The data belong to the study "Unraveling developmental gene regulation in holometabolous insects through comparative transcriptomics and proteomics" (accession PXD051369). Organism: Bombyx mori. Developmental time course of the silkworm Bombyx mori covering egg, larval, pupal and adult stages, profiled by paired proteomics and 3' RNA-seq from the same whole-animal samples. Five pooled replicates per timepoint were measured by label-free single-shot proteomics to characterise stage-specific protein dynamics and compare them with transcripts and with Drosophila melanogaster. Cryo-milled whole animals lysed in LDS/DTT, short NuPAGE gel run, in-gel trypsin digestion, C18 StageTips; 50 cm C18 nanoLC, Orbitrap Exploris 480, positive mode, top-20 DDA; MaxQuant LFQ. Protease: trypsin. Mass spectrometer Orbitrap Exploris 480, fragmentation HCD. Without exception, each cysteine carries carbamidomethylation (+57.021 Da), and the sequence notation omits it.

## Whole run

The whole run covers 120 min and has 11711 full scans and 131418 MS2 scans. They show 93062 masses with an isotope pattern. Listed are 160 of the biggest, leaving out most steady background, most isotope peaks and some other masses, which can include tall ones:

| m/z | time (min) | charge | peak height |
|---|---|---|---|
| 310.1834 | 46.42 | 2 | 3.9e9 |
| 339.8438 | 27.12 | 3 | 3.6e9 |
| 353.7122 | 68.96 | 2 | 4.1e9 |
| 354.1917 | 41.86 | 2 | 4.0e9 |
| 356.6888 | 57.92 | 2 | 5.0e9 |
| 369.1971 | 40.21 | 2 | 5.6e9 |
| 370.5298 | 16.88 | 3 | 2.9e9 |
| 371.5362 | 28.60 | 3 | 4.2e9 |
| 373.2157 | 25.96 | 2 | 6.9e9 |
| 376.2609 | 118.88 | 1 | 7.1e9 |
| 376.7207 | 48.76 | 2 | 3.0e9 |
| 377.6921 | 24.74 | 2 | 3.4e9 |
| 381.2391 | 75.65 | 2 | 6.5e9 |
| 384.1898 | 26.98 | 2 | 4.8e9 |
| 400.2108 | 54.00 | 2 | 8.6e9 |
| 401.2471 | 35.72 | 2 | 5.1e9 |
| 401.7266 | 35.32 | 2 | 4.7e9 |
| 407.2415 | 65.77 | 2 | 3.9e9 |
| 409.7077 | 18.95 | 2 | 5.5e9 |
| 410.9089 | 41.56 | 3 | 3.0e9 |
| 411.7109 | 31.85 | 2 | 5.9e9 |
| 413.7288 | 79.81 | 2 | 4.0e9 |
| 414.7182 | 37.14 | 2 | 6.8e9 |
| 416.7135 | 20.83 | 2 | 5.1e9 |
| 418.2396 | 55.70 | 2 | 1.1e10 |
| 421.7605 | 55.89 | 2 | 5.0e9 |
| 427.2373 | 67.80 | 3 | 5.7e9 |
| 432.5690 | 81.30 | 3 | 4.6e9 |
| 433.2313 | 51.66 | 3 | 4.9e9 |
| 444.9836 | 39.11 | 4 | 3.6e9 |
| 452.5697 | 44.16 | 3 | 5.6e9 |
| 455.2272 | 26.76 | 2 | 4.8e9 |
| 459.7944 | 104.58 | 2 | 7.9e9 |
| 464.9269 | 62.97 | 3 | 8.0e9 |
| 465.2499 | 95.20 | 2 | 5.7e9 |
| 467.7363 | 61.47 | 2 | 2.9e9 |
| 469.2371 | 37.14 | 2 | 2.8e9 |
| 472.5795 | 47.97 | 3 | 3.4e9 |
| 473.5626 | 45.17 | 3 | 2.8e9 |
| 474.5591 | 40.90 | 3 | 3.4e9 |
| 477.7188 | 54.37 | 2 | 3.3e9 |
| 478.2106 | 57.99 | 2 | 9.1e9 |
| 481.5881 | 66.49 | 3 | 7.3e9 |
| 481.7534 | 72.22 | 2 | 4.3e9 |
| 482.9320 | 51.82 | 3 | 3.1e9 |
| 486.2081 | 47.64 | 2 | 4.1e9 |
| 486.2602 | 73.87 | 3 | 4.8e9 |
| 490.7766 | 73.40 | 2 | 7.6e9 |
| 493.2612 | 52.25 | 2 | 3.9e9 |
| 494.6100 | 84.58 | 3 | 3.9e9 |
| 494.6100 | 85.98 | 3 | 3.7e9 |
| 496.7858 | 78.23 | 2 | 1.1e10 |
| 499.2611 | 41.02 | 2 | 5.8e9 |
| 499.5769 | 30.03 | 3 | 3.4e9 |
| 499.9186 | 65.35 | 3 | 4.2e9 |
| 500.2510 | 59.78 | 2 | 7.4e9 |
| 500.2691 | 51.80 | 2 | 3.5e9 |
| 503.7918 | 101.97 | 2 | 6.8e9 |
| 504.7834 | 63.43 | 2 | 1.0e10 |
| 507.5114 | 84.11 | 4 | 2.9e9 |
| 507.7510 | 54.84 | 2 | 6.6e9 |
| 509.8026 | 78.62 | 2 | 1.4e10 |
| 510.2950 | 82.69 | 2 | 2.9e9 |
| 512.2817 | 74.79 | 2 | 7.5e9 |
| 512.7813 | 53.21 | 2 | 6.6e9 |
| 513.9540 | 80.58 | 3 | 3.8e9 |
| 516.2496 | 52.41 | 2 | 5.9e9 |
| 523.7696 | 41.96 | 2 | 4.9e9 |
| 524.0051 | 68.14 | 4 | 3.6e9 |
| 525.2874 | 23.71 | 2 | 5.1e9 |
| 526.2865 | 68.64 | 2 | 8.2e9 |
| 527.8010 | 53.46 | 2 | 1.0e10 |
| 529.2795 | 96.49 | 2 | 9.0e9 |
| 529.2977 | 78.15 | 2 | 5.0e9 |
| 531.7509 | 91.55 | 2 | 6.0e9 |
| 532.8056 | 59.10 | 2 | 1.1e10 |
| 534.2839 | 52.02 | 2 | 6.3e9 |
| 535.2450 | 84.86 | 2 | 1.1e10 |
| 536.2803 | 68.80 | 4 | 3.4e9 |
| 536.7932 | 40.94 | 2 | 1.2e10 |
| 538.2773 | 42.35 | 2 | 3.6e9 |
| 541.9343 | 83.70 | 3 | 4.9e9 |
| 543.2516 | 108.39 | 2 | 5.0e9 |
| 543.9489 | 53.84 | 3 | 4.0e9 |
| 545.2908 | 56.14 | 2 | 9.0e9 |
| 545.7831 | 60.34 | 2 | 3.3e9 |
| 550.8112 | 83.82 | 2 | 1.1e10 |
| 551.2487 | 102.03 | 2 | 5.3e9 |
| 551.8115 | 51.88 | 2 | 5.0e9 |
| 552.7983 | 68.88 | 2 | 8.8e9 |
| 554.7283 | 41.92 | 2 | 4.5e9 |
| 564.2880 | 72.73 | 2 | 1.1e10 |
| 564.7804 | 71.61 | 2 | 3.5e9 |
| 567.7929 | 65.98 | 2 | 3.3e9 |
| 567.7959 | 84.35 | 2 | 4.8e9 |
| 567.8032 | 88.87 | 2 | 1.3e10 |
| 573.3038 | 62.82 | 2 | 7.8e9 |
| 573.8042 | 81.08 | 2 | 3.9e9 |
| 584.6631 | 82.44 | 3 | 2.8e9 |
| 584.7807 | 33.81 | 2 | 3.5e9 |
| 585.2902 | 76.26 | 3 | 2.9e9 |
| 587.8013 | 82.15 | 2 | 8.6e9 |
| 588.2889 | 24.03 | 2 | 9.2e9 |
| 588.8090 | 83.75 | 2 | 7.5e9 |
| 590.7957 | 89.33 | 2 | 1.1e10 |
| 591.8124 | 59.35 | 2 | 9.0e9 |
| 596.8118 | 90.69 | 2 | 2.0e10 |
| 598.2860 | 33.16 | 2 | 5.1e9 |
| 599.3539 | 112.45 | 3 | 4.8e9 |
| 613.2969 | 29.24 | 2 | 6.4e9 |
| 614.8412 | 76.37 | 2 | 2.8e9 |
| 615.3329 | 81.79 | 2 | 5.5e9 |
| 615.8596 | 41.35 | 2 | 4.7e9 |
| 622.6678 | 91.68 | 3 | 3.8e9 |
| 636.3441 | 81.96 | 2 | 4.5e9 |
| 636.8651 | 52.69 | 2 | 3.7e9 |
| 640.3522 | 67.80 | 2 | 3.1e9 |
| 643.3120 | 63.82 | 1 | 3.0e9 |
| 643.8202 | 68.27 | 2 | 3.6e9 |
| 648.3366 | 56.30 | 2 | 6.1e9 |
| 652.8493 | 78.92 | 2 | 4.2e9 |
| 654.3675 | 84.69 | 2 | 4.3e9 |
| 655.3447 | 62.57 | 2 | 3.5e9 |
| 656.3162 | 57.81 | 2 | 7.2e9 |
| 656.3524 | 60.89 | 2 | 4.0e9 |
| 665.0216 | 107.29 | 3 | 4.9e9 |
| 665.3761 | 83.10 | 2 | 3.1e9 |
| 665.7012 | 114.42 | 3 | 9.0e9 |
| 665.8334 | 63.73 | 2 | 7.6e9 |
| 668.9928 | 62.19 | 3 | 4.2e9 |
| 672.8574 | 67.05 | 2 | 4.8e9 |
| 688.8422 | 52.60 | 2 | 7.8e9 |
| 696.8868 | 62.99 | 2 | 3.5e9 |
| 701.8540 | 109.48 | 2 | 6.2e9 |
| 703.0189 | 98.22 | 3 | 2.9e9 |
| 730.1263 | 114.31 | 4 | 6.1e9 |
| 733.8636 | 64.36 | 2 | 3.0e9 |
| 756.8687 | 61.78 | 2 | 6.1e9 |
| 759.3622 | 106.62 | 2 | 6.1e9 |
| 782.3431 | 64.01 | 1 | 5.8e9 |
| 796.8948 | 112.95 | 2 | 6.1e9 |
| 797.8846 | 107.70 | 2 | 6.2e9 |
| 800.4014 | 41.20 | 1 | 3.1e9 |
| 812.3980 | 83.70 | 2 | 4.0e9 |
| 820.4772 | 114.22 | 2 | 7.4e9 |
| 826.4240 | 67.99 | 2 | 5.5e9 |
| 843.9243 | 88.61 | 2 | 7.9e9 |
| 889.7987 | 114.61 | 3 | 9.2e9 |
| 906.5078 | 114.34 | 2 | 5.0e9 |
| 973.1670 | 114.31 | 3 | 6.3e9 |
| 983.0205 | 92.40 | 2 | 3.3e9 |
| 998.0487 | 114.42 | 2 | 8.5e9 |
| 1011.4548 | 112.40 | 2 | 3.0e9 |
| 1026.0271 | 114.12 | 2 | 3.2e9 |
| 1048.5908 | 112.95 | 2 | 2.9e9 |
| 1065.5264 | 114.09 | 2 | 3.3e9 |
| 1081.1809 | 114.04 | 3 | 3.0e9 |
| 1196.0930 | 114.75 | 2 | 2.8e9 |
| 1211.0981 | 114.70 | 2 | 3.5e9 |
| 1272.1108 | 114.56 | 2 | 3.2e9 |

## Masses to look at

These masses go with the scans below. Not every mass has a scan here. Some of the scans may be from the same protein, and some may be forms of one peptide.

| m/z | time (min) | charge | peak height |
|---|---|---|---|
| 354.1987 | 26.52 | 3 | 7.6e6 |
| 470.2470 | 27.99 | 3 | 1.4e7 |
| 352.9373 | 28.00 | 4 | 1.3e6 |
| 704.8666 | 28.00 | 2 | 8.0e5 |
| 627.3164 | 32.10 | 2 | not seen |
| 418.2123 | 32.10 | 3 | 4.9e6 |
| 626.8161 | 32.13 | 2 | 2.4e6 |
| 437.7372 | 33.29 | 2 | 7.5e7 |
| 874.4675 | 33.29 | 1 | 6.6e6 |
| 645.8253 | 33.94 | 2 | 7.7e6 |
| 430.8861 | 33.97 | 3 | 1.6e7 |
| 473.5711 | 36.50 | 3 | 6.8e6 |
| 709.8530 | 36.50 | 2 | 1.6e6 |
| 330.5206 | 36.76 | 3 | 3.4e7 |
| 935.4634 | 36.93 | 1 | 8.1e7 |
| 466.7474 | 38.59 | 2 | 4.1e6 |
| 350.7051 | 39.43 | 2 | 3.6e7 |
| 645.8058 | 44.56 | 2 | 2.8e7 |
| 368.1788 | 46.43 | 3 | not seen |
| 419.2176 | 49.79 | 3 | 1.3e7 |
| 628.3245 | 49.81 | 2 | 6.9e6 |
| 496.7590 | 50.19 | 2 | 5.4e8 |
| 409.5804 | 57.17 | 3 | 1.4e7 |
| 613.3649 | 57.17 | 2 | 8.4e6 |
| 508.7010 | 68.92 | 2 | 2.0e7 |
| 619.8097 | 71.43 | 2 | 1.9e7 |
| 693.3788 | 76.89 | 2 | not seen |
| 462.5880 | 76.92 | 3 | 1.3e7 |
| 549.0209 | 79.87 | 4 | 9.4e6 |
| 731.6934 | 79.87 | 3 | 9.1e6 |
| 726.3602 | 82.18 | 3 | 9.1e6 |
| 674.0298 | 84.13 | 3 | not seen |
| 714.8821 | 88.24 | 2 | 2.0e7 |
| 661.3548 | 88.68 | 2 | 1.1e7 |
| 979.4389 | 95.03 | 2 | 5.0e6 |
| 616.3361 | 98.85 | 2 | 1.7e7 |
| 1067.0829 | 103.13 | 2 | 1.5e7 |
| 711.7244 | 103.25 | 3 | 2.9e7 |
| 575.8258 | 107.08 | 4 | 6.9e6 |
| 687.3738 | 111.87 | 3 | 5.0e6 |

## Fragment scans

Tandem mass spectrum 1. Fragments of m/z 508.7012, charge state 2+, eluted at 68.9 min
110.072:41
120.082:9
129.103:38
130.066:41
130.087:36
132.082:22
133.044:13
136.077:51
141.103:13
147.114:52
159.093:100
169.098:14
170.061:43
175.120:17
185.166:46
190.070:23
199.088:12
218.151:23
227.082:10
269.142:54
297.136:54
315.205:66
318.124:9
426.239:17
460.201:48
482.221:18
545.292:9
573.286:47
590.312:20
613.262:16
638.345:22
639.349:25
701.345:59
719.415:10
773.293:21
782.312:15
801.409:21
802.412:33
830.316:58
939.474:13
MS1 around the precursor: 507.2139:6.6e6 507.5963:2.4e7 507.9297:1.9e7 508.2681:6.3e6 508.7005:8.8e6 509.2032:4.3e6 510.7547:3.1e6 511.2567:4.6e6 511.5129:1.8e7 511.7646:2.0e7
Annotated peaks: 175.120 y1, 482.221 y3, 613.262 y4, 773.293 y5, 830.316 y6, 318.124 y2-NH3, 120.082 imm F, 133.044 imm C(cam), 159.093 imm W
Proposed sequence: WGCMFCR (99%)

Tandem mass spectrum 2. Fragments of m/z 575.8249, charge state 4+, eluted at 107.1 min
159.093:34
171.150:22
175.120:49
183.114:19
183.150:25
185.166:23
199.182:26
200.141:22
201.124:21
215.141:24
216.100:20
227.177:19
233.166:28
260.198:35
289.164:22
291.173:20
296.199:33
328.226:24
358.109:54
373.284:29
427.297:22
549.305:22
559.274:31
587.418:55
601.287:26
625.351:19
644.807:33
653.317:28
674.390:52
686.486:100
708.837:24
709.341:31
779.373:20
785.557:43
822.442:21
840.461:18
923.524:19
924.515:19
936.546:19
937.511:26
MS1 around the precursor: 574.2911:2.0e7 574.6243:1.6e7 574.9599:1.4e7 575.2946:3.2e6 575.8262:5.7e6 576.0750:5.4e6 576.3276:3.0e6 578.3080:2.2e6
Annotated peaks: 260.198 y2, 373.284 y3, 587.418 y5, 686.486 y6, 785.557 y7, 601.287 b9 2+, 644.807 b10 2+, 708.837 b11 2+, 328.226 internal-TIL, 427.297 internal-VTIL, 159.093 imm W, 709.341 b11 2+ 13C
Proposed sequence: IKHDWYQTESQVVVTILIK (90%)

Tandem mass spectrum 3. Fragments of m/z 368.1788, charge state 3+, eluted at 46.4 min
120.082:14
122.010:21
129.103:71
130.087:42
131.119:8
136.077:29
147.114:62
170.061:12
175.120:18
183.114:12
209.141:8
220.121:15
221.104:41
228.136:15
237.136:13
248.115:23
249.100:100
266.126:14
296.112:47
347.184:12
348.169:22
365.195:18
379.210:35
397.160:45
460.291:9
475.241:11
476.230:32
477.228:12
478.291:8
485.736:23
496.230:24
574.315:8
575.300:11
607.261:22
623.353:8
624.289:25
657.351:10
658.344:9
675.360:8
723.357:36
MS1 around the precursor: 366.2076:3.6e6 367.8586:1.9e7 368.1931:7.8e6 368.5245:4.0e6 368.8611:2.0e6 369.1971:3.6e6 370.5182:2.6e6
Annotated peaks: nothing assigned
Proposed sequence: unidentified

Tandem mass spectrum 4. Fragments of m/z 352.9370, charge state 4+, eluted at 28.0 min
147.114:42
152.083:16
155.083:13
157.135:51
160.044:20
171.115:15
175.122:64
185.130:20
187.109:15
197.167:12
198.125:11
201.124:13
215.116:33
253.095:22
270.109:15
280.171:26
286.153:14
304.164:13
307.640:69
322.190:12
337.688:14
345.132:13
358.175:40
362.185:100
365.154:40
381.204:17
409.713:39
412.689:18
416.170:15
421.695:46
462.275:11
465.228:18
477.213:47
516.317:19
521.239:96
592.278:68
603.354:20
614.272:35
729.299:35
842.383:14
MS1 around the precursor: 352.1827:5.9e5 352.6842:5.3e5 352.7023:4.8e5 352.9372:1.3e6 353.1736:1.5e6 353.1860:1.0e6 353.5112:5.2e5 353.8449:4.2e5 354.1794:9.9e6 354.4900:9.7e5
Annotated peaks: 175.122 y1, 280.171 y4 2+, 337.688 y5 2+, 381.204 y6 2+, 409.713 y7 2+, 462.275 b4, 465.228 y8-H2O 2+
Proposed sequence: KIYGEGSDEVRR (99%)

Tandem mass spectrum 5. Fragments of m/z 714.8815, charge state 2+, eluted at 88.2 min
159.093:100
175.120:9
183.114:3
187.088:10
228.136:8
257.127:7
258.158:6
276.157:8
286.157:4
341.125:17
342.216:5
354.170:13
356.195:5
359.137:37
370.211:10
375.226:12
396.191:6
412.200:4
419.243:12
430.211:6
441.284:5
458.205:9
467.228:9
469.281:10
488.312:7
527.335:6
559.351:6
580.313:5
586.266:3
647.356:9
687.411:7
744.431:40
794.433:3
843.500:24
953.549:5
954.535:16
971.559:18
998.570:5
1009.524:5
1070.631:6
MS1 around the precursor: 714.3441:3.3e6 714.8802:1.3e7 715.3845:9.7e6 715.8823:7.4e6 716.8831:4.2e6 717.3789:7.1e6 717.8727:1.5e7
Annotated peaks: 276.157 y2, 375.226 y3, 488.312 y4, 559.351 y5, 687.411 y7, 744.431 y8, 843.500 y9, 971.559 y10, 1070.631 y11, 359.137 b3, 458.205 b4, 586.266 b5, 953.549 y10-H2O, 954.535 y10-NH3, 341.125 b3-H2O, 430.211 a4, 228.136 internal-VQ, 257.127 internal-GGAA, 286.157 internal-WV, 159.093 imm W
Proposed sequence: GDWVQVGGAALVEK (99%)

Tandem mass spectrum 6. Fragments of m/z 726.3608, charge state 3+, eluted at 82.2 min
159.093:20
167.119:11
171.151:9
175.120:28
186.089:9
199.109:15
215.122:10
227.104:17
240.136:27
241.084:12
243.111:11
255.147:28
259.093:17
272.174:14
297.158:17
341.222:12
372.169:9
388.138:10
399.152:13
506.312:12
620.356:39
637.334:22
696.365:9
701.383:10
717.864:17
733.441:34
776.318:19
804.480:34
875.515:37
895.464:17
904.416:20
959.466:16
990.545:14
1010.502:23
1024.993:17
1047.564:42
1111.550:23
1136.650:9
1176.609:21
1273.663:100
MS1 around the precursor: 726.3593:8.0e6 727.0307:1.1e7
Annotated peaks: 175.120 y1, 506.312 y4, 620.356 y5, 733.441 y6, 804.480 y7, 875.515 y8, 990.545 y9, 1047.564 y10, 1176.609 y11, 1273.663 y12, 637.334 y12 2+, 701.383 y13 2+, 959.466 y17 2+, 1024.993 y18 2+, 776.318 b6, 904.416 b7, 186.089 internal-NA, 199.109 internal-PE-CO, 227.104 internal-PE, 241.084 internal-EE-H2O, 259.093 internal-EE, 388.138 internal-EEE, 399.152 internal-PEGD
Proposed sequence: KMEEEEKPEGDAALNALFR (99%)

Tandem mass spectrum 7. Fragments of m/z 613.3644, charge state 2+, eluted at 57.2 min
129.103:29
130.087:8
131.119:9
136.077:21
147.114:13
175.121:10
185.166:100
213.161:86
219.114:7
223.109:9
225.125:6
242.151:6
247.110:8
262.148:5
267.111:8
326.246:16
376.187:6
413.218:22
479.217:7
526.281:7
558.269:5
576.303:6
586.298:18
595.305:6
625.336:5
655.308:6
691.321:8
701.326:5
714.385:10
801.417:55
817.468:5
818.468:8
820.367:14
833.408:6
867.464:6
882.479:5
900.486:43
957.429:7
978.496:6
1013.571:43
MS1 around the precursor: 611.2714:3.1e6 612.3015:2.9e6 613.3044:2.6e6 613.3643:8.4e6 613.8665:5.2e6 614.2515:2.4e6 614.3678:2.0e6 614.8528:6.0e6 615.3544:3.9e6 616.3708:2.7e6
Annotated peaks: 147.114 y1, 413.218 y3, 714.385 y6, 801.417 y7, 900.486 y8, 1013.571 y9, 213.161 b2, 326.246 b3, 129.103 y1-H2O, 130.087 y1-NH3, 882.479 y8-H2O, 185.166 a2, 267.111 internal-HE
Proposed sequence: IVIVSSTLHEK (99%)

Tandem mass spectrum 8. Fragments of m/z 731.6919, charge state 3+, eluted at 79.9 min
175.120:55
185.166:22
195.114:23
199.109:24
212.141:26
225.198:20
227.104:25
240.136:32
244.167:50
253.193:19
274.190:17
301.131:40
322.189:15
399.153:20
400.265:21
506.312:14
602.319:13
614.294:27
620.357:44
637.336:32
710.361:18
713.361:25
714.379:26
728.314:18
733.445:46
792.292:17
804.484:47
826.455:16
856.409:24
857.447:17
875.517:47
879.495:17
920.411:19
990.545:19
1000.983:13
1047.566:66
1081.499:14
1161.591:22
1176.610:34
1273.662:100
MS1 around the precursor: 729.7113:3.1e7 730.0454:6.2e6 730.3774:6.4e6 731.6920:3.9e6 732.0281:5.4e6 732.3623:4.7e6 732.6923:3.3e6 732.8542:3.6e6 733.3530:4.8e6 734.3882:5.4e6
Compared with scan 6, this peptide measures about 15.99 Da heavier. Shared peaks include scan 6's y6, y7, y8, y9, y10, y11, y12 and y12 2+. Moved by the same mass: scan 6's b7 to 920.411.
Annotated peaks: 175.120 y1, 322.189 y2, 506.312 y4, 620.357 y5, 733.445 y6, 804.484 y7, 875.517 y8, 990.545 y9, 1047.566 y10, 1176.610 y11, 1273.662 y12, 637.336 y12 2+, 920.411 b7, 212.141 b2-CH4SO, 728.314 b6-CH4SO, 856.409 b7-CH4SO, 1000.983 b18-H2O 2+, 710.361 prec-CH4SO 3+, 199.109 internal-PE-CO, 227.104 internal-PE, 399.153 internal-PEGD
Proposed sequence: KM[Oxidation]EEEEKPEGDAALNALFR (99%)

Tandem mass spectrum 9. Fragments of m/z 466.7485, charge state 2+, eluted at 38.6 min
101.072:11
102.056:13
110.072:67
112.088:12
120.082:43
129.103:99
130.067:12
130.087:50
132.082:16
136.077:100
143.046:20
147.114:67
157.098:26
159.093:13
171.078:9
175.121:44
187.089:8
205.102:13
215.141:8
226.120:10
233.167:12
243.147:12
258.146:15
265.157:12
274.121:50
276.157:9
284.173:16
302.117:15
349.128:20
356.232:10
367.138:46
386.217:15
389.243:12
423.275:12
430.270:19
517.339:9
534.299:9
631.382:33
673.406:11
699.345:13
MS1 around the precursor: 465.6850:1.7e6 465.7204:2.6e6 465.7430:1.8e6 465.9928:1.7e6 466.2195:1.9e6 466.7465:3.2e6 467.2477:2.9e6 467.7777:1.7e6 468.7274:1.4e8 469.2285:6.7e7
Annotated peaks: 147.114 y1, 276.157 y2, 389.243 y3, 517.339 y4, 631.382 y5, 302.117 b2, 129.103 y1-H2O, 130.087 y1-NH3, 258.146 y2-H2O, 274.121 a2, 356.232 internal-NKI, 102.056 imm E, 159.093 imm W
Proposed sequence: DWNKIEK (99%)

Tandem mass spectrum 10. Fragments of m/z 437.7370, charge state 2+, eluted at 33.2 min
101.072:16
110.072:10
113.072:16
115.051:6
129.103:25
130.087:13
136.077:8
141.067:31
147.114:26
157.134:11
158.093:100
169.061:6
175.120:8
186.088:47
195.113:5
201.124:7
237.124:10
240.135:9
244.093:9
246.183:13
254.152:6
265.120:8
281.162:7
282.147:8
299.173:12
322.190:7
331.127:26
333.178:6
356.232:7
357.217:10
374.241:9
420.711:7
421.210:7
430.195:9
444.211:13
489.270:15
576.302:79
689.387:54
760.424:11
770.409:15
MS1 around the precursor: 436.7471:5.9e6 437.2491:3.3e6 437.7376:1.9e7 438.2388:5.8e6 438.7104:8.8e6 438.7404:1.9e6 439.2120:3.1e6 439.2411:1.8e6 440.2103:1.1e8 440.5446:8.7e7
Annotated peaks: 147.114 y1, 246.183 y2, 374.241 y3, 489.270 y4, 576.302 y5, 689.387 y6, 760.424 y7, 186.088 b2, 299.173 b3, 129.103 y1-H2O, 130.087 y1-NH3, 356.232 y3-H2O, 357.217 y3-NH3, 169.061 b2-NH3, 281.162 b3-H2O, 282.147 b3-NH3, 158.093 a2, 201.124 internal-LS, 244.093 internal-DQ, 331.127 internal-SDQ, 430.195 internal-SDQV, 444.211 internal-LSDQ, 101.072 imm Q
Proposed sequence: NALSDQVK (99%)

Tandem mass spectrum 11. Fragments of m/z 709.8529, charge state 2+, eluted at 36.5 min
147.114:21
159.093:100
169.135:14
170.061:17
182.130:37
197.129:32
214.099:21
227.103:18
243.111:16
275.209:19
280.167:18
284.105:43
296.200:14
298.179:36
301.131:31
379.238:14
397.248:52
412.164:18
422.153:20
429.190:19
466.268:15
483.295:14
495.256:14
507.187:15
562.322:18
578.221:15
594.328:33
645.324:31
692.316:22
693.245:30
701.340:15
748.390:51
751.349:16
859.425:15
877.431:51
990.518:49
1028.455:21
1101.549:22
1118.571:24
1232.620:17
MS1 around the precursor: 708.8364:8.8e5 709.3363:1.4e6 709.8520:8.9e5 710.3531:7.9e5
Annotated peaks: 147.114 y1, 275.209 y2, 562.322 y5, 748.390 y7, 877.431 y8, 990.518 y9, 1118.571 y10, 1232.620 y11, 301.131 b2, 429.190 b3, 859.425 y8-H2O, 1101.549 y10-NH3, 284.105 b2-NH3, 412.164 b3-NH3, 701.340 prec-NH3 2+, 243.111 internal-NQ, 159.093 imm W
Proposed sequence: WNQLEGEGTEKK (99%)

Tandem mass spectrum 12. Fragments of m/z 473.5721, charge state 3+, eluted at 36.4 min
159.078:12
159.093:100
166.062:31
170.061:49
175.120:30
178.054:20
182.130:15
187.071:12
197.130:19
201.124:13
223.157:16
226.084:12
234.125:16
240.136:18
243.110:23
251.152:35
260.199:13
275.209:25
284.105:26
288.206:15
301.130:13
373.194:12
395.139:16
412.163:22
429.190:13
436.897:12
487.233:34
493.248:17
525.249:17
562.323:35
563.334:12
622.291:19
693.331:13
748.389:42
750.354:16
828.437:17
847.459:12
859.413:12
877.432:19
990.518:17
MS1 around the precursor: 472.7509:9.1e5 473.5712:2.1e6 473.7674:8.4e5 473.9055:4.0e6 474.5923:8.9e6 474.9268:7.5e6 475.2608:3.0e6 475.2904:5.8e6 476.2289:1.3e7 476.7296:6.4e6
The same neutral mass as scan 11, in a different charge state and at about the same time. Recurring here: scan 11's b2, b3, y2, y5, y7, y8 and y9.
Annotated peaks: 275.209 y2, 562.323 y5, 748.389 y7, 877.432 y8, 990.518 y9, 301.130 b2, 429.190 b3, 859.413 y8-H2O, 284.105 b2-NH3, 412.163 b3-NH3, 525.249 b4-NH3, 159.093 imm W
Proposed sequence: WNQLEGEGTEKK (99%)

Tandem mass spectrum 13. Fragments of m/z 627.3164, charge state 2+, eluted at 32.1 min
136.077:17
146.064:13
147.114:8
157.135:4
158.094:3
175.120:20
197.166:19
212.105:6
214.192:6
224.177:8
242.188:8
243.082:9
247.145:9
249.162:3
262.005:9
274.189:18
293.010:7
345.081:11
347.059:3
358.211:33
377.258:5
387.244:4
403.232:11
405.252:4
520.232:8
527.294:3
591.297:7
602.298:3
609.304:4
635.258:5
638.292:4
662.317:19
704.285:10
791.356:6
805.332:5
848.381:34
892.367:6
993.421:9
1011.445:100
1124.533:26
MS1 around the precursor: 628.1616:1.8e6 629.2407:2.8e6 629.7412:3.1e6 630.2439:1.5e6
Annotated peaks: 175.120 y1, 274.189 y2, 403.232 y3, 662.317 y6, 791.356 y7, 848.381 y8, 1011.445 y9, 1124.533 y10, 242.188 b2, 405.252 b3, 158.094 y1-NH3, 224.177 b2-H2O, 387.244 b3-H2O, 214.192 a2, 377.258 a3, 136.077 imm Y
Proposed sequence: KIYGEGSDEVR via the M+1 peak (99%)

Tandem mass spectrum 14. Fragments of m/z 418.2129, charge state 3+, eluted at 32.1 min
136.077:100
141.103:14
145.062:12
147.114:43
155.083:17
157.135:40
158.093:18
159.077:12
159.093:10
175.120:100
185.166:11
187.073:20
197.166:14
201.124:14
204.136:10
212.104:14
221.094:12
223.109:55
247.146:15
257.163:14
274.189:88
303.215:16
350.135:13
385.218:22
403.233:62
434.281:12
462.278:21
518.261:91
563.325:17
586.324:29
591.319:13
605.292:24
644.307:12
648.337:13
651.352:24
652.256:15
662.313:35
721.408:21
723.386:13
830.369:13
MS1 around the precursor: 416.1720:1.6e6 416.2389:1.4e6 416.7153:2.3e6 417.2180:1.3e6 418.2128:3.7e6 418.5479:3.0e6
Annotated peaks: 175.120 y1, 274.189 y2, 403.233 y3, 518.261 y4, 605.292 y5, 662.313 y6, 462.278 b4, 591.319 b5, 648.337 b6, 158.093 y1-NH3, 257.163 y2-NH3, 385.218 y3-H2O, 644.307 y6-H2O, 830.369 y8-H2O, 434.281 a4, 563.325 a5, 145.062 internal-GS, 159.077 internal-GE-CO, 187.073 internal-GE, 221.094 internal-YG, 350.135 internal-YGE, 136.077 imm Y
Proposed sequence: KIYGEGSDEVR (99%)

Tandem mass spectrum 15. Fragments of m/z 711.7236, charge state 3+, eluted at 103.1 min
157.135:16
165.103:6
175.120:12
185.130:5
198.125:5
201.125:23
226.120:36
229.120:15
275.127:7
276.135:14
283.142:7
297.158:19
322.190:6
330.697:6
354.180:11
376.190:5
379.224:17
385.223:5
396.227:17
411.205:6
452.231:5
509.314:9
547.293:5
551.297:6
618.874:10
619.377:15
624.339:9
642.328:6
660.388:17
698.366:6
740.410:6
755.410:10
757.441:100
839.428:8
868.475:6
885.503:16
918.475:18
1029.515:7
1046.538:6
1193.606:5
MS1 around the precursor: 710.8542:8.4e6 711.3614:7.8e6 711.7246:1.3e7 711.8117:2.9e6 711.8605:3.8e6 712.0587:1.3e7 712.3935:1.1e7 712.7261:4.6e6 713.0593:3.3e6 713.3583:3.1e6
Annotated peaks: 175.120 y1, 322.190 y2, 660.388 y5, 330.697 y5 2+, 757.441 y6, 379.224 y6 2+, 885.503 y7, 185.130 b2, 740.410 y6-NH3, 868.475 y7-NH3, 547.293 y9-NH3 2+, 157.135 a2, 198.125 internal-PQ-CO, 201.125 internal-ID-CO, 226.120 internal-PQ, 229.120 internal-ID, 283.142 internal-GPQ, 297.158 internal-PQA, 354.180 internal-PQQ, 396.227 internal-PQAV, 411.205 internal-GPQQ, 509.314 internal-PQAVI, 624.339 internal-PQAVID
Proposed sequence: AIPQAVIDASGPQQPPQLFR (90%)

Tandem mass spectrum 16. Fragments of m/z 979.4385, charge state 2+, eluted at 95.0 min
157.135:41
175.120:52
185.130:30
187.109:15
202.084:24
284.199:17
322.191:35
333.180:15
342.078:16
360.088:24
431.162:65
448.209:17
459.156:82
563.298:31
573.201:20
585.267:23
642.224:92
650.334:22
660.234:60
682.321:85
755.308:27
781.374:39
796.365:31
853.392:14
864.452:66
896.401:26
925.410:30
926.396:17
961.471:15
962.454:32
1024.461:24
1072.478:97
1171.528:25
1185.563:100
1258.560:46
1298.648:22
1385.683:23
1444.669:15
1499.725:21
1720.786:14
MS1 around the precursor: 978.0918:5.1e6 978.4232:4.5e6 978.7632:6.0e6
Annotated peaks: nothing assigned
Proposed sequence: none found

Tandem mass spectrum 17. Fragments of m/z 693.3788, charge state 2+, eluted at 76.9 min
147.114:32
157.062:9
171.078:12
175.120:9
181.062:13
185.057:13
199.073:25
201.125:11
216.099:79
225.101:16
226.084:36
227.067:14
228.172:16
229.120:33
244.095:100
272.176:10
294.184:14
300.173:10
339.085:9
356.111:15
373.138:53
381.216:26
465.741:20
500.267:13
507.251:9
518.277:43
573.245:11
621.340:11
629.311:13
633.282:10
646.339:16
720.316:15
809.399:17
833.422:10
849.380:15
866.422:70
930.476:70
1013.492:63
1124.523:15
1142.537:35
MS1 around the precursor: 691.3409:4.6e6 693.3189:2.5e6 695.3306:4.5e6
Annotated peaks: 175.120 y1, 621.340 y5, 833.422 y7, 930.476 y8, 465.741 y8 2+, 229.120 b2, 201.125 a2
Proposed sequence: VEVKPPDGLEFR (90%)

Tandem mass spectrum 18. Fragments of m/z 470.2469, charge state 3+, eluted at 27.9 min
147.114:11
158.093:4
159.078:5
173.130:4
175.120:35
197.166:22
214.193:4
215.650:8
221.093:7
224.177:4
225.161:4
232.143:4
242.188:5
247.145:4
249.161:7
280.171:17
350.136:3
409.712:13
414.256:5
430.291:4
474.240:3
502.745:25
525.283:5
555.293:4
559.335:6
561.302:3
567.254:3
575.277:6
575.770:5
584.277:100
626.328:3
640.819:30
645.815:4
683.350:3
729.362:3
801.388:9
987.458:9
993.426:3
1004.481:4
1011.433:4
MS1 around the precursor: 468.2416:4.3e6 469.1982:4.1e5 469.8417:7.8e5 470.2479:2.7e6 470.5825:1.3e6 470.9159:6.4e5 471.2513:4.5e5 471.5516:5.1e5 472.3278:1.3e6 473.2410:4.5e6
The same neutral mass as scan 4, at another charge and at about the same time. Shared peaks include that scan's y1, y4 2+ and y7 2+.
Annotated peaks: 175.120 y1, 430.291 y3, 215.650 y3 2+, 559.335 y4, 280.171 y4 2+, 409.712 y7 2+, 1004.481 y9, 502.745 y9 2+, 584.277 y10 2+, 640.819 y11 2+, 242.188 b2, 158.093 y1-NH3, 801.388 y7-NH3, 987.458 y9-NH3, 575.277 y10-H2O 2+, 224.177 b2-H2O, 225.161 b2-NH3, 214.193 a2, 221.093 internal-YG, 350.136 internal-YGE
Proposed sequence: KIYGEGSDEVRR (99%)

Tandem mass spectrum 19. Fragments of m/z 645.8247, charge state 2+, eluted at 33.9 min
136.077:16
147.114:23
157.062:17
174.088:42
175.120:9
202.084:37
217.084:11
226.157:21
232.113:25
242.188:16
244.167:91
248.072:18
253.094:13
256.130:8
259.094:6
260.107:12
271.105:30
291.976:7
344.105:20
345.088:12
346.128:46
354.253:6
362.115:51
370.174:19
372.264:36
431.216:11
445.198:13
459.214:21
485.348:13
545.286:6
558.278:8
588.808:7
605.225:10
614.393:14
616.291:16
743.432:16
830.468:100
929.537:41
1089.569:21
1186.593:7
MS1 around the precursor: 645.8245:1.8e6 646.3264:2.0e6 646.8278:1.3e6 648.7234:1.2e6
Annotated peaks: 147.114 y1, 244.167 y2, 372.264 y3, 485.348 y4, 614.393 y5, 743.432 y6, 830.468 y7, 929.537 y8, 1089.569 y9, 545.286 y9 2+, 588.808 y10 2+, 202.084 b2, 362.115 b3, 226.157 y2-H2O, 354.253 y3-H2O, 344.105 b3-H2O, 345.088 b3-NH3, 174.088 a2, 217.084 internal-SE, 232.113 internal-CV-CO, 242.188 internal-IK, 248.072 internal-SC, 259.094 internal-EE, 260.107 internal-CV, 346.128 internal-SEE, 445.198 internal-VSEE, 459.214 internal-SEEI
Proposed sequence: NSCVSEEIKPK (99%)

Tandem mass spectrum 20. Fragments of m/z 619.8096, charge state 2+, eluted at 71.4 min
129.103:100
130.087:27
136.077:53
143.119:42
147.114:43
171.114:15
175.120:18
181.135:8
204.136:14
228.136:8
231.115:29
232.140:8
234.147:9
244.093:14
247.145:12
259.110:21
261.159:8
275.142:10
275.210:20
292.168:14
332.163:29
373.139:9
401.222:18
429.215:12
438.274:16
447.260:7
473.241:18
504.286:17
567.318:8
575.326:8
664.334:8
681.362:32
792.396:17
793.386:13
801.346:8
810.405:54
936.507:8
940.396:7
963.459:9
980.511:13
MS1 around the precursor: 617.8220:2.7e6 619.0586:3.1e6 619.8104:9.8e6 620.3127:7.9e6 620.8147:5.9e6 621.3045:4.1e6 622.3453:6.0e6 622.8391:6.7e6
Annotated peaks: 147.114 y1, 275.210 y2, 438.274 y3, 567.318 y4, 681.362 y5, 810.405 y6, 980.511 y8, 259.110 b2, 429.215 b4, 801.346 b7, 129.103 y1-H2O, 130.087 y1-NH3, 664.334 y5-NH3, 792.396 y6-H2O, 793.386 y6-NH3, 231.115 a2, 401.222 a4, 143.119 internal-GL-CO, 171.114 internal-GL, 244.093 internal-EN, 292.168 internal-YK, 373.139 internal-ENE, 136.077 imm Y
Proposed sequence: [Gln->pyro-Glu]-QFGLENEYKK (99%)

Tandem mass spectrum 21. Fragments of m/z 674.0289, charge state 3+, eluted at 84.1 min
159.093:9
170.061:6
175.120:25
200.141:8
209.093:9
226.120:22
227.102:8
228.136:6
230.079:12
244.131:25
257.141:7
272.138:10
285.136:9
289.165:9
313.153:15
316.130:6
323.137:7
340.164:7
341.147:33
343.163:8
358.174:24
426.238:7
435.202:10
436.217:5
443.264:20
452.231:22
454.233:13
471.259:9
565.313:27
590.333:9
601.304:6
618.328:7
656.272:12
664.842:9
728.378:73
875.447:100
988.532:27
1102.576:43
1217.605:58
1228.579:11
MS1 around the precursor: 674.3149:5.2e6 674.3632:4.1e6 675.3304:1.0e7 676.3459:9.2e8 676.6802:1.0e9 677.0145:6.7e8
Annotated peaks: 175.120 y1, 289.165 y2, 452.231 y3, 226.120 b2, 313.153 b3, 272.138 y2-NH3, 435.202 y3-NH3, 209.093 b2-NH3
Proposed sequence: PQSTPIKENPTYLVYNR (35%)

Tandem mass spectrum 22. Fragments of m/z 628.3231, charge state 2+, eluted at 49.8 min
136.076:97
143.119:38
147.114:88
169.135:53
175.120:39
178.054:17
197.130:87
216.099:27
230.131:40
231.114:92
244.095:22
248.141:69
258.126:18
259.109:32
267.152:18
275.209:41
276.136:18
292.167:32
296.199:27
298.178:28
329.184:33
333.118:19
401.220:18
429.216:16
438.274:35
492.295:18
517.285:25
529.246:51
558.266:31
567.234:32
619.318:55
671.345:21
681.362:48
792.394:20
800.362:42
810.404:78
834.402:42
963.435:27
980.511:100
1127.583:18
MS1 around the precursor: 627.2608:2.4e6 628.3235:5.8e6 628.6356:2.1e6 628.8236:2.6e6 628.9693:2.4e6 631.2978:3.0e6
Compared with scan 20, this peptide measures about 17.03 Da heavier. Recurring here: that scan's y1, y2, y3, y5, y6 and y8. Shifted by that mass: scan 20's b2 to 276.136.
Annotated peaks: 147.114 y1, 275.209 y2, 438.274 y3, 681.362 y5, 810.404 y6, 980.511 y8, 1127.583 y9, 276.136 b2, 792.394 y6-H2O, 258.126 b2-H2O, 259.109 b2-NH3, 429.216 b4-NH3, 800.362 b7-H2O, 963.435 b8-H2O, 248.141 a2, 619.318 prec-H2O 2+, 216.099 internal-EN-CO, 244.095 internal-EN, 292.167 internal-YK, 136.076 imm Y
Proposed sequence: QFGLENEYKK (99%)

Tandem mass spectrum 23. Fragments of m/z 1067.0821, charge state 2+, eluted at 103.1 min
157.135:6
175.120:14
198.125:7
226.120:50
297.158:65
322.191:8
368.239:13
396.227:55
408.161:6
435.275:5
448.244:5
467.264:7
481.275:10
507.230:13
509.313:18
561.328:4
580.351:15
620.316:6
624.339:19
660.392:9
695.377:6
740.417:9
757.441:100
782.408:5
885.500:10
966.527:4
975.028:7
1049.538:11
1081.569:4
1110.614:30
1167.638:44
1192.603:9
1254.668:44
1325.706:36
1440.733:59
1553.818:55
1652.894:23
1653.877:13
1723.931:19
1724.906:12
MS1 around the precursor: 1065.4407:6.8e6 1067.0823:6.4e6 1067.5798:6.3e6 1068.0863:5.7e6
The same neutral mass as scan 15, at another charge and at about the same time. The peaks in common include scan 15's y1, y2, y5, y6 and y7.
Annotated peaks: 175.120 y1, 322.191 y2, 435.275 y3, 660.392 y5, 757.441 y6, 885.500 y7, 1110.614 y9, 1167.638 y10, 1254.668 y11, 1325.706 y12, 1440.733 y13, 1553.818 y14, 1652.894 y15, 1723.931 y16, 975.028 y18 2+, 481.275 b5, 580.351 b6, 966.527 b10, 740.417 y6-NH3, 157.135 a2, 198.125 internal-PQ-CO, 226.120 internal-PQ, 297.158 internal-PQA, 396.227 internal-PQAV, 509.313 internal-PQAVI, 624.339 internal-PQAVID
Proposed sequence: AIPQAVIDASGPQQPPQLFR (99%)

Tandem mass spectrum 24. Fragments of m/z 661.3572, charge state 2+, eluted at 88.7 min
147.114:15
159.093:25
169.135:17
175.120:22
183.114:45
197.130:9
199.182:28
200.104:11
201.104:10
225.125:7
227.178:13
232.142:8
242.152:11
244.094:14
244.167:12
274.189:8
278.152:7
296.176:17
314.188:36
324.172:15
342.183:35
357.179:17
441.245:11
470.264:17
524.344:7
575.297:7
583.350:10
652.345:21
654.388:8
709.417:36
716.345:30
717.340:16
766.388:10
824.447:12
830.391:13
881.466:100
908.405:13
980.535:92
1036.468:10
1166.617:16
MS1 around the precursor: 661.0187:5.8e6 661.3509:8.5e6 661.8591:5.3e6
Annotated peaks: nothing assigned
Proposed sequence: none found

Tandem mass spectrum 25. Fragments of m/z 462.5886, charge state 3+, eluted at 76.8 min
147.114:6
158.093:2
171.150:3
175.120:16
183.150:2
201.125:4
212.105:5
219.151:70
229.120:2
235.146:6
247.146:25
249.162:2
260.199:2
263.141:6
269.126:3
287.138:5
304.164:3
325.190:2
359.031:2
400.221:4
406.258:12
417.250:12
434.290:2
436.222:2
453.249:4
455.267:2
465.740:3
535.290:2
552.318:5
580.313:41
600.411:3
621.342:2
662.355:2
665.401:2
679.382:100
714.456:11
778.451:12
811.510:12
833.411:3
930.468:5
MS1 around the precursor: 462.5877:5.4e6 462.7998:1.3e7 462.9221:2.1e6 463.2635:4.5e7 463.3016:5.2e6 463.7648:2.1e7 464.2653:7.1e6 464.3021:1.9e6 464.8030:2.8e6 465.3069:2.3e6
Same neutral mass as scan 17, in a different charge state and at about the same time. The peaks in common include that scan's b2, y1, y5, y7, y8 and y8 2+.
Annotated peaks: 175.120 y1, 621.342 y5, 833.411 y7, 930.468 y8, 465.740 y8 2+, 229.120 b2, 158.093 y1-NH3, 201.125 a2
Proposed sequence: VEVKPPDGLEFR (85%)
Probably co-isolated: IPNLQVIK, charge 2, m/z 462.80; its peaks: 147.114 y1, 260.199 y2, 325.190 b3, 600.411 y5, 665.401 b6, 714.456 y6, 811.510 y7

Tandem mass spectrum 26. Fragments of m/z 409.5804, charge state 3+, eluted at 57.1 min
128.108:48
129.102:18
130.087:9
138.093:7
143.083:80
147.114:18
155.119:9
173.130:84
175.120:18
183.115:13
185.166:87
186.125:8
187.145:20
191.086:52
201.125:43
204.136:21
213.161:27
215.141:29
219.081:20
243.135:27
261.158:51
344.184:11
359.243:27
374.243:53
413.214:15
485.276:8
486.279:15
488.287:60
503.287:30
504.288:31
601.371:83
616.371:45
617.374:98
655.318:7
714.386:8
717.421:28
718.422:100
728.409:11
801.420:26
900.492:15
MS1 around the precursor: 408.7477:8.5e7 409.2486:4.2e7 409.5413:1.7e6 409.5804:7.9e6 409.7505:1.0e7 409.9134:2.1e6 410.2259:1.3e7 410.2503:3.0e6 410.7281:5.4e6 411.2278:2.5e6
Annotated peaks: 147.114 y1, 413.214 y3, 714.386 y6, 801.420 y7, 900.492 y8, 213.161 b2, 129.102 y1-H2O, 130.087 y1-NH3, 185.166 a2
Proposed sequence: IVIVSSTLHEK via the M+1 peak (90%)

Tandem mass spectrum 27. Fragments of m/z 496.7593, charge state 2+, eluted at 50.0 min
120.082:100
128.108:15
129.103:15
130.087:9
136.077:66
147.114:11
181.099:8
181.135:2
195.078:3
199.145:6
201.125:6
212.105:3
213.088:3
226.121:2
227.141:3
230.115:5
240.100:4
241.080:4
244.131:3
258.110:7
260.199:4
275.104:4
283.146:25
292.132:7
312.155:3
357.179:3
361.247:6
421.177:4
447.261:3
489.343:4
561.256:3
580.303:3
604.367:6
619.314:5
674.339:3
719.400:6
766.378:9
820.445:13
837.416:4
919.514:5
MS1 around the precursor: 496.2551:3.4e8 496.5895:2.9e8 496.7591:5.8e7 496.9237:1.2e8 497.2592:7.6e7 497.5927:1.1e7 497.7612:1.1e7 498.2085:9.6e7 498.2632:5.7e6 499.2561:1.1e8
Annotated peaks: nothing assigned
Proposed sequence: unassigned
Seems to contain ions of: FYQEVTDDKTLK, charge 3, m/z 496.25; its peaks: 147.114 y1, 260.199 y2, 361.247 y3, 489.343 y4, 604.367 y5, 820.445 y7, 919.514 y8

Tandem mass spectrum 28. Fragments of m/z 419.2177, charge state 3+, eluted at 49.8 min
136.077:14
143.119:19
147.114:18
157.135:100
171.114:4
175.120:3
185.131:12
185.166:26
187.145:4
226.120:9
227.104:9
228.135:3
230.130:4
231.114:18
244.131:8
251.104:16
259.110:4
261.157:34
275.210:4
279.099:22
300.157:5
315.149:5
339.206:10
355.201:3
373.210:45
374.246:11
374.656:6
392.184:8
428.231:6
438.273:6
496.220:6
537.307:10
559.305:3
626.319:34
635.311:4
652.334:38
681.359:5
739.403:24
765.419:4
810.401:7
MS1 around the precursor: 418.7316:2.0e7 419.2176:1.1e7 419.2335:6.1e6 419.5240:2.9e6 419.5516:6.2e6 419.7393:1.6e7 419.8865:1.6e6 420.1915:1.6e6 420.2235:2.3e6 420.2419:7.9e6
The same neutral mass as scan 22, in a different charge state and at about the same time. Recurring here: scan 22's y1, y2, y3, y5 and y6.
Annotated peaks: 147.114 y1, 275.210 y2, 438.273 y3, 681.359 y5, 810.401 y6, 259.110 b2-NH3, 315.149 b3-H2O, 428.231 b4-H2O, 136.077 imm Y
Proposed sequence: QFGLENEYKK (90%)

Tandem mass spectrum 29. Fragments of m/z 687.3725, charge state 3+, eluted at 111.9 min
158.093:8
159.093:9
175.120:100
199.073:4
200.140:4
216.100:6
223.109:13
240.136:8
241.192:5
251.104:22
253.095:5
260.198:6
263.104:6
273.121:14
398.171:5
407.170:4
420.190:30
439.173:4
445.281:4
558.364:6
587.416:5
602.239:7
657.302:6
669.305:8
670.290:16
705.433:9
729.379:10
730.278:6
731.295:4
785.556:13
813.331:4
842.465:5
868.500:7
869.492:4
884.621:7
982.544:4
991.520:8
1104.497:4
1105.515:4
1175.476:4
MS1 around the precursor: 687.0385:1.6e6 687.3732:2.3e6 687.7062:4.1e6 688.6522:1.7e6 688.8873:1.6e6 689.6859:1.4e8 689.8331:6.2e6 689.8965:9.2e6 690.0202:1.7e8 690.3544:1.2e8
Annotated peaks: 260.198 y2, 587.416 y5, 785.556 y7, 884.621 y8, 253.095 b2, 439.173 b3, 602.239 b4, 1175.476 b9, 813.331 b6-H2O, 407.170 b6-H2O 2+, 159.093 imm W
Proposed sequence: HDWYQTESQVVVTILIK via the M+1 peak (90%)

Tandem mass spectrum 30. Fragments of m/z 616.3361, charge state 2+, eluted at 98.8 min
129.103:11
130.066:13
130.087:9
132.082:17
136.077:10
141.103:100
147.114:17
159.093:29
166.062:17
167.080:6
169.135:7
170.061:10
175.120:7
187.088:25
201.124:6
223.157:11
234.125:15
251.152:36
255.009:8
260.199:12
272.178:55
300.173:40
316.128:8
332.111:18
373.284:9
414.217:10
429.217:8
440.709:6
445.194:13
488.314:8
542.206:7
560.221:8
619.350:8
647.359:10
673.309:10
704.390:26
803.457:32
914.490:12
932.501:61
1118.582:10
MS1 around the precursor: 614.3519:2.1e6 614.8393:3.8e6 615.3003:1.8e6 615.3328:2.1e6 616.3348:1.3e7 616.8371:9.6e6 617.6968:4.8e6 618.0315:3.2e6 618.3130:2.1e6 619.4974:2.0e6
Annotated peaks: 147.114 y1, 260.199 y2, 373.284 y3, 488.314 y4, 704.390 y6, 803.457 y7, 932.501 y8, 1118.582 y9, 300.173 b2, 429.217 b3, 129.103 y1-H2O, 130.087 y1-NH3, 914.490 y8-H2O, 272.178 a2, 332.111 internal-SED, 445.194 internal-EVSE, 159.093 imm W
Proposed sequence: LWEVSEDLIK (99%)

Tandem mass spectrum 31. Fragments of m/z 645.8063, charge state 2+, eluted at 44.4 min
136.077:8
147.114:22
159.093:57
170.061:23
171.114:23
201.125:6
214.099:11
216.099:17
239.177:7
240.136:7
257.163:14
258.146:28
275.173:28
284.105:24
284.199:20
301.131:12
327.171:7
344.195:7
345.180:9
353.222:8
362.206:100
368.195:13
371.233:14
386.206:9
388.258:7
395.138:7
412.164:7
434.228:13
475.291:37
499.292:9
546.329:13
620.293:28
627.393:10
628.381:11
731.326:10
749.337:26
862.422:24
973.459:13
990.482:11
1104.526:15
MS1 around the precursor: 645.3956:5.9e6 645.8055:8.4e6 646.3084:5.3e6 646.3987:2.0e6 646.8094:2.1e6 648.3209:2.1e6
Compared with scan 11, this peptide measures about 128.09 Da lighter. Recurring here: scan 11's b2 and y1. Moved by the same mass: scan 11's y5 to 434.228 (y4 here), y7 to 620.293 (y6 here), y8 to 749.337 (y7 here), y9 to 862.422 (y8 here), y10 to 990.482 (y9 here).
Annotated peaks: 147.114 y1, 434.228 y4, 620.293 y6, 749.337 y7, 862.422 y8, 990.482 y9, 1104.526 y10, 301.131 b2, 258.146 y2-H2O, 731.326 y7-H2O, 973.459 y9-NH3, 284.105 b2-NH3, 412.164 b3-NH3, 159.093 imm W
Proposed sequence: WNQLEGEGTEK (99%)

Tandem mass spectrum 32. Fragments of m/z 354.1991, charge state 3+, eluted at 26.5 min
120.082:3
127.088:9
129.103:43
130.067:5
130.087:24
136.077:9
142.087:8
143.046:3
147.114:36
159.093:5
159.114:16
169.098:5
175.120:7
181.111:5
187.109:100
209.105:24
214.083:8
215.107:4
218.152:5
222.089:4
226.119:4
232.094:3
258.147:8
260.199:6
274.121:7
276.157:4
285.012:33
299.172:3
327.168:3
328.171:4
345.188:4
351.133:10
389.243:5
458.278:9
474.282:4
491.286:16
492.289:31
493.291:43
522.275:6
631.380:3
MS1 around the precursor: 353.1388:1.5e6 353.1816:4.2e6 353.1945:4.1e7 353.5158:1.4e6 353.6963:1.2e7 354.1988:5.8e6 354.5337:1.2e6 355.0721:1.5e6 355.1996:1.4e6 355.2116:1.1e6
Relative to scan 9, the neutral mass is about 128.09 Da heavier. Shared peaks include that scan's y1, y2, y3 and y5.
Annotated peaks: 147.114 y1, 276.157 y2, 389.243 y3, 631.380 y5, 129.103 y1-H2O, 130.087 y1-NH3, 258.147 y2-H2O, 130.067 y2-NH3 2+, 226.119 b2-H2O, 159.093 imm W
Proposed sequence: KDWNKIEK (99%)

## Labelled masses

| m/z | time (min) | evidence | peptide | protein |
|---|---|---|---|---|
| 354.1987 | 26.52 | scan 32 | KDWNKIEK | Protein SGT1 homolog (A0A8R2AQA2) |
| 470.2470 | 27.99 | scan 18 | KIYGEGSDEVRR | Protein SGT1 homolog (A0A8R2AQA2) |
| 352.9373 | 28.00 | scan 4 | KIYGEGSDEVRR | Protein SGT1 homolog (A0A8R2AQA2) |
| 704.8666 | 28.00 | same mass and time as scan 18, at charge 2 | KIYGEGSDEVRR | Protein SGT1 homolog (A0A8R2AQA2) |
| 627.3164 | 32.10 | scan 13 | KIYGEGSDEVR via the M+1 peak | Protein SGT1 homolog (A0A8R2AQA2) |
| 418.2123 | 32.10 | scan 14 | KIYGEGSDEVR | Protein SGT1 homolog (A0A8R2AQA2) |
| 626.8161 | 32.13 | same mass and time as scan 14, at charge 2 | KIYGEGSDEVR | Protein SGT1 homolog (A0A8R2AQA2) |
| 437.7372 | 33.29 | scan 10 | NALSDQVK | Protein SGT1 homolog (A0A8R2AQA2) |
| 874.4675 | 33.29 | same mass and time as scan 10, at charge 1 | NALSDQVK | Protein SGT1 homolog (A0A8R2AQA2) |
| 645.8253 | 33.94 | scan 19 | NSCVSEEIKPK | Protein SGT1 homolog (A0A8R2AQA2) |
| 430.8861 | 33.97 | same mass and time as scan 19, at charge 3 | NSCVSEEIKPK | Protein SGT1 homolog (A0A8R2AQA2) |
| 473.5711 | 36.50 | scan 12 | WNQLEGEGTEKK | Protein SGT1 homolog (A0A8R2AQA2) |
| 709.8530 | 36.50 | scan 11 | WNQLEGEGTEKK | Protein SGT1 homolog (A0A8R2AQA2) |
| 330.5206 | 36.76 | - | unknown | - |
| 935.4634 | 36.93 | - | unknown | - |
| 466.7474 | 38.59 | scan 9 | DWNKIEK | Protein SGT1 homolog (A0A8R2AQA2) |
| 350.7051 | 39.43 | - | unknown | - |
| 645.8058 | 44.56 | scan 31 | WNQLEGEGTEK | Protein SGT1 homolog (A0A8R2AQA2) |
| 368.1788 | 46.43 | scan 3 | unknown | - |
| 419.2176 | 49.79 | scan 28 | QFGLENEYKK | Prostamide/prostaglandin F synthase (A0A8R2HLT8) |
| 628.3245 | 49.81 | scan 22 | QFGLENEYKK | Prostamide/prostaglandin F synthase (A0A8R2HLT8) |
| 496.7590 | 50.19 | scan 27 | unknown | - |
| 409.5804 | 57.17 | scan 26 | IVIVSSTLHEK via the M+1 peak | Restnol dehydrogenase (A0A8R1WI85) |
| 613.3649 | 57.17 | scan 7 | IVIVSSTLHEK | Restnol dehydrogenase (A0A8R1WI85) |
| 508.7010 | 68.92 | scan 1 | WGCMFCR | Prostamide/prostaglandin F synthase (A0A8R2HLT8) |
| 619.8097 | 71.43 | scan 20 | [Gln->pyro-Glu]-QFGLENEYKK | Prostamide/prostaglandin F synthase (A0A8R2HLT8) |
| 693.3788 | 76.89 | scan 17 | VEVKPPDGLEFR | Protein SGT1 homolog (A0A8R2AQA2) |
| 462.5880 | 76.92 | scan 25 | VEVKPPDGLEFR | Protein SGT1 homolog (A0A8R2AQA2) |
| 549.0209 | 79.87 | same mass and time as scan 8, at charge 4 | KM[Oxidation]EEEEKPEGDAALNALFR | Protein SGT1 homolog (A0A8R2AQA2) |
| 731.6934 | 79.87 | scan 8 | KM[Oxidation]EEEEKPEGDAALNALFR | Protein SGT1 homolog (A0A8R2AQA2) |
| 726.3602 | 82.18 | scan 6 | KMEEEEKPEGDAALNALFR | Protein SGT1 homolog (A0A8R2AQA2) |
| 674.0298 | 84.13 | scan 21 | PQSTPIKENPTYLVYNR (only a guess) | - |
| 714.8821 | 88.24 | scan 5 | GDWVQVGGAALVEK | Prostamide/prostaglandin F synthase (A0A8R2HLT8) |
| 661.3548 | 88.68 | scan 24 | unknown | - |
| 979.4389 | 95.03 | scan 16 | unknown | - |
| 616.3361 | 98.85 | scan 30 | LWEVSEDLIK | Restnol dehydrogenase (A0A8R1WI85) |
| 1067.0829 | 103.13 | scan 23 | AIPQAVIDASGPQQPPQLFR | Protein SGT1 homolog (A0A8R2AQA2) |
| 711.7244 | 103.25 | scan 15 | AIPQAVIDASGPQQPPQLFR | Protein SGT1 homolog (A0A8R2AQA2) |
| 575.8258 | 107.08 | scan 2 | IKHDWYQTESQVVVTILIK | Protein SGT1 homolog (A0A8R2AQA2) |
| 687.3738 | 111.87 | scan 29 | HDWYQTESQVVVTILIK via the M+1 peak | Protein SGT1 homolog (A0A8R2AQA2) |

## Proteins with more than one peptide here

- Scans 1, 5, 20, 22 and 28: 3 peptides of Prostamide/prostaglandin F synthase (A0A8R2HLT8). These scans cover residues 41-47, 139-152 and 177-186 of its 206 residues.
- Scans 2, 4, 6, 8, 9, 10, 11, 12, 13, 14, 15, 17, 18, 19, 23, 25, 29, 31 and 32: 13 peptides of Protein SGT1 homolog (101742272, A0A8R2AQA2). These scans cover residues 7-44, 101-112, 115-142, 146-176 and 202-213 of its 217 residues.
- Scans 7, 26 and 30: 2 peptides of Restnol dehydrogenase (A0A8R1WI85). These scans cover residues 175-185 and 319-328 of its 333 residues.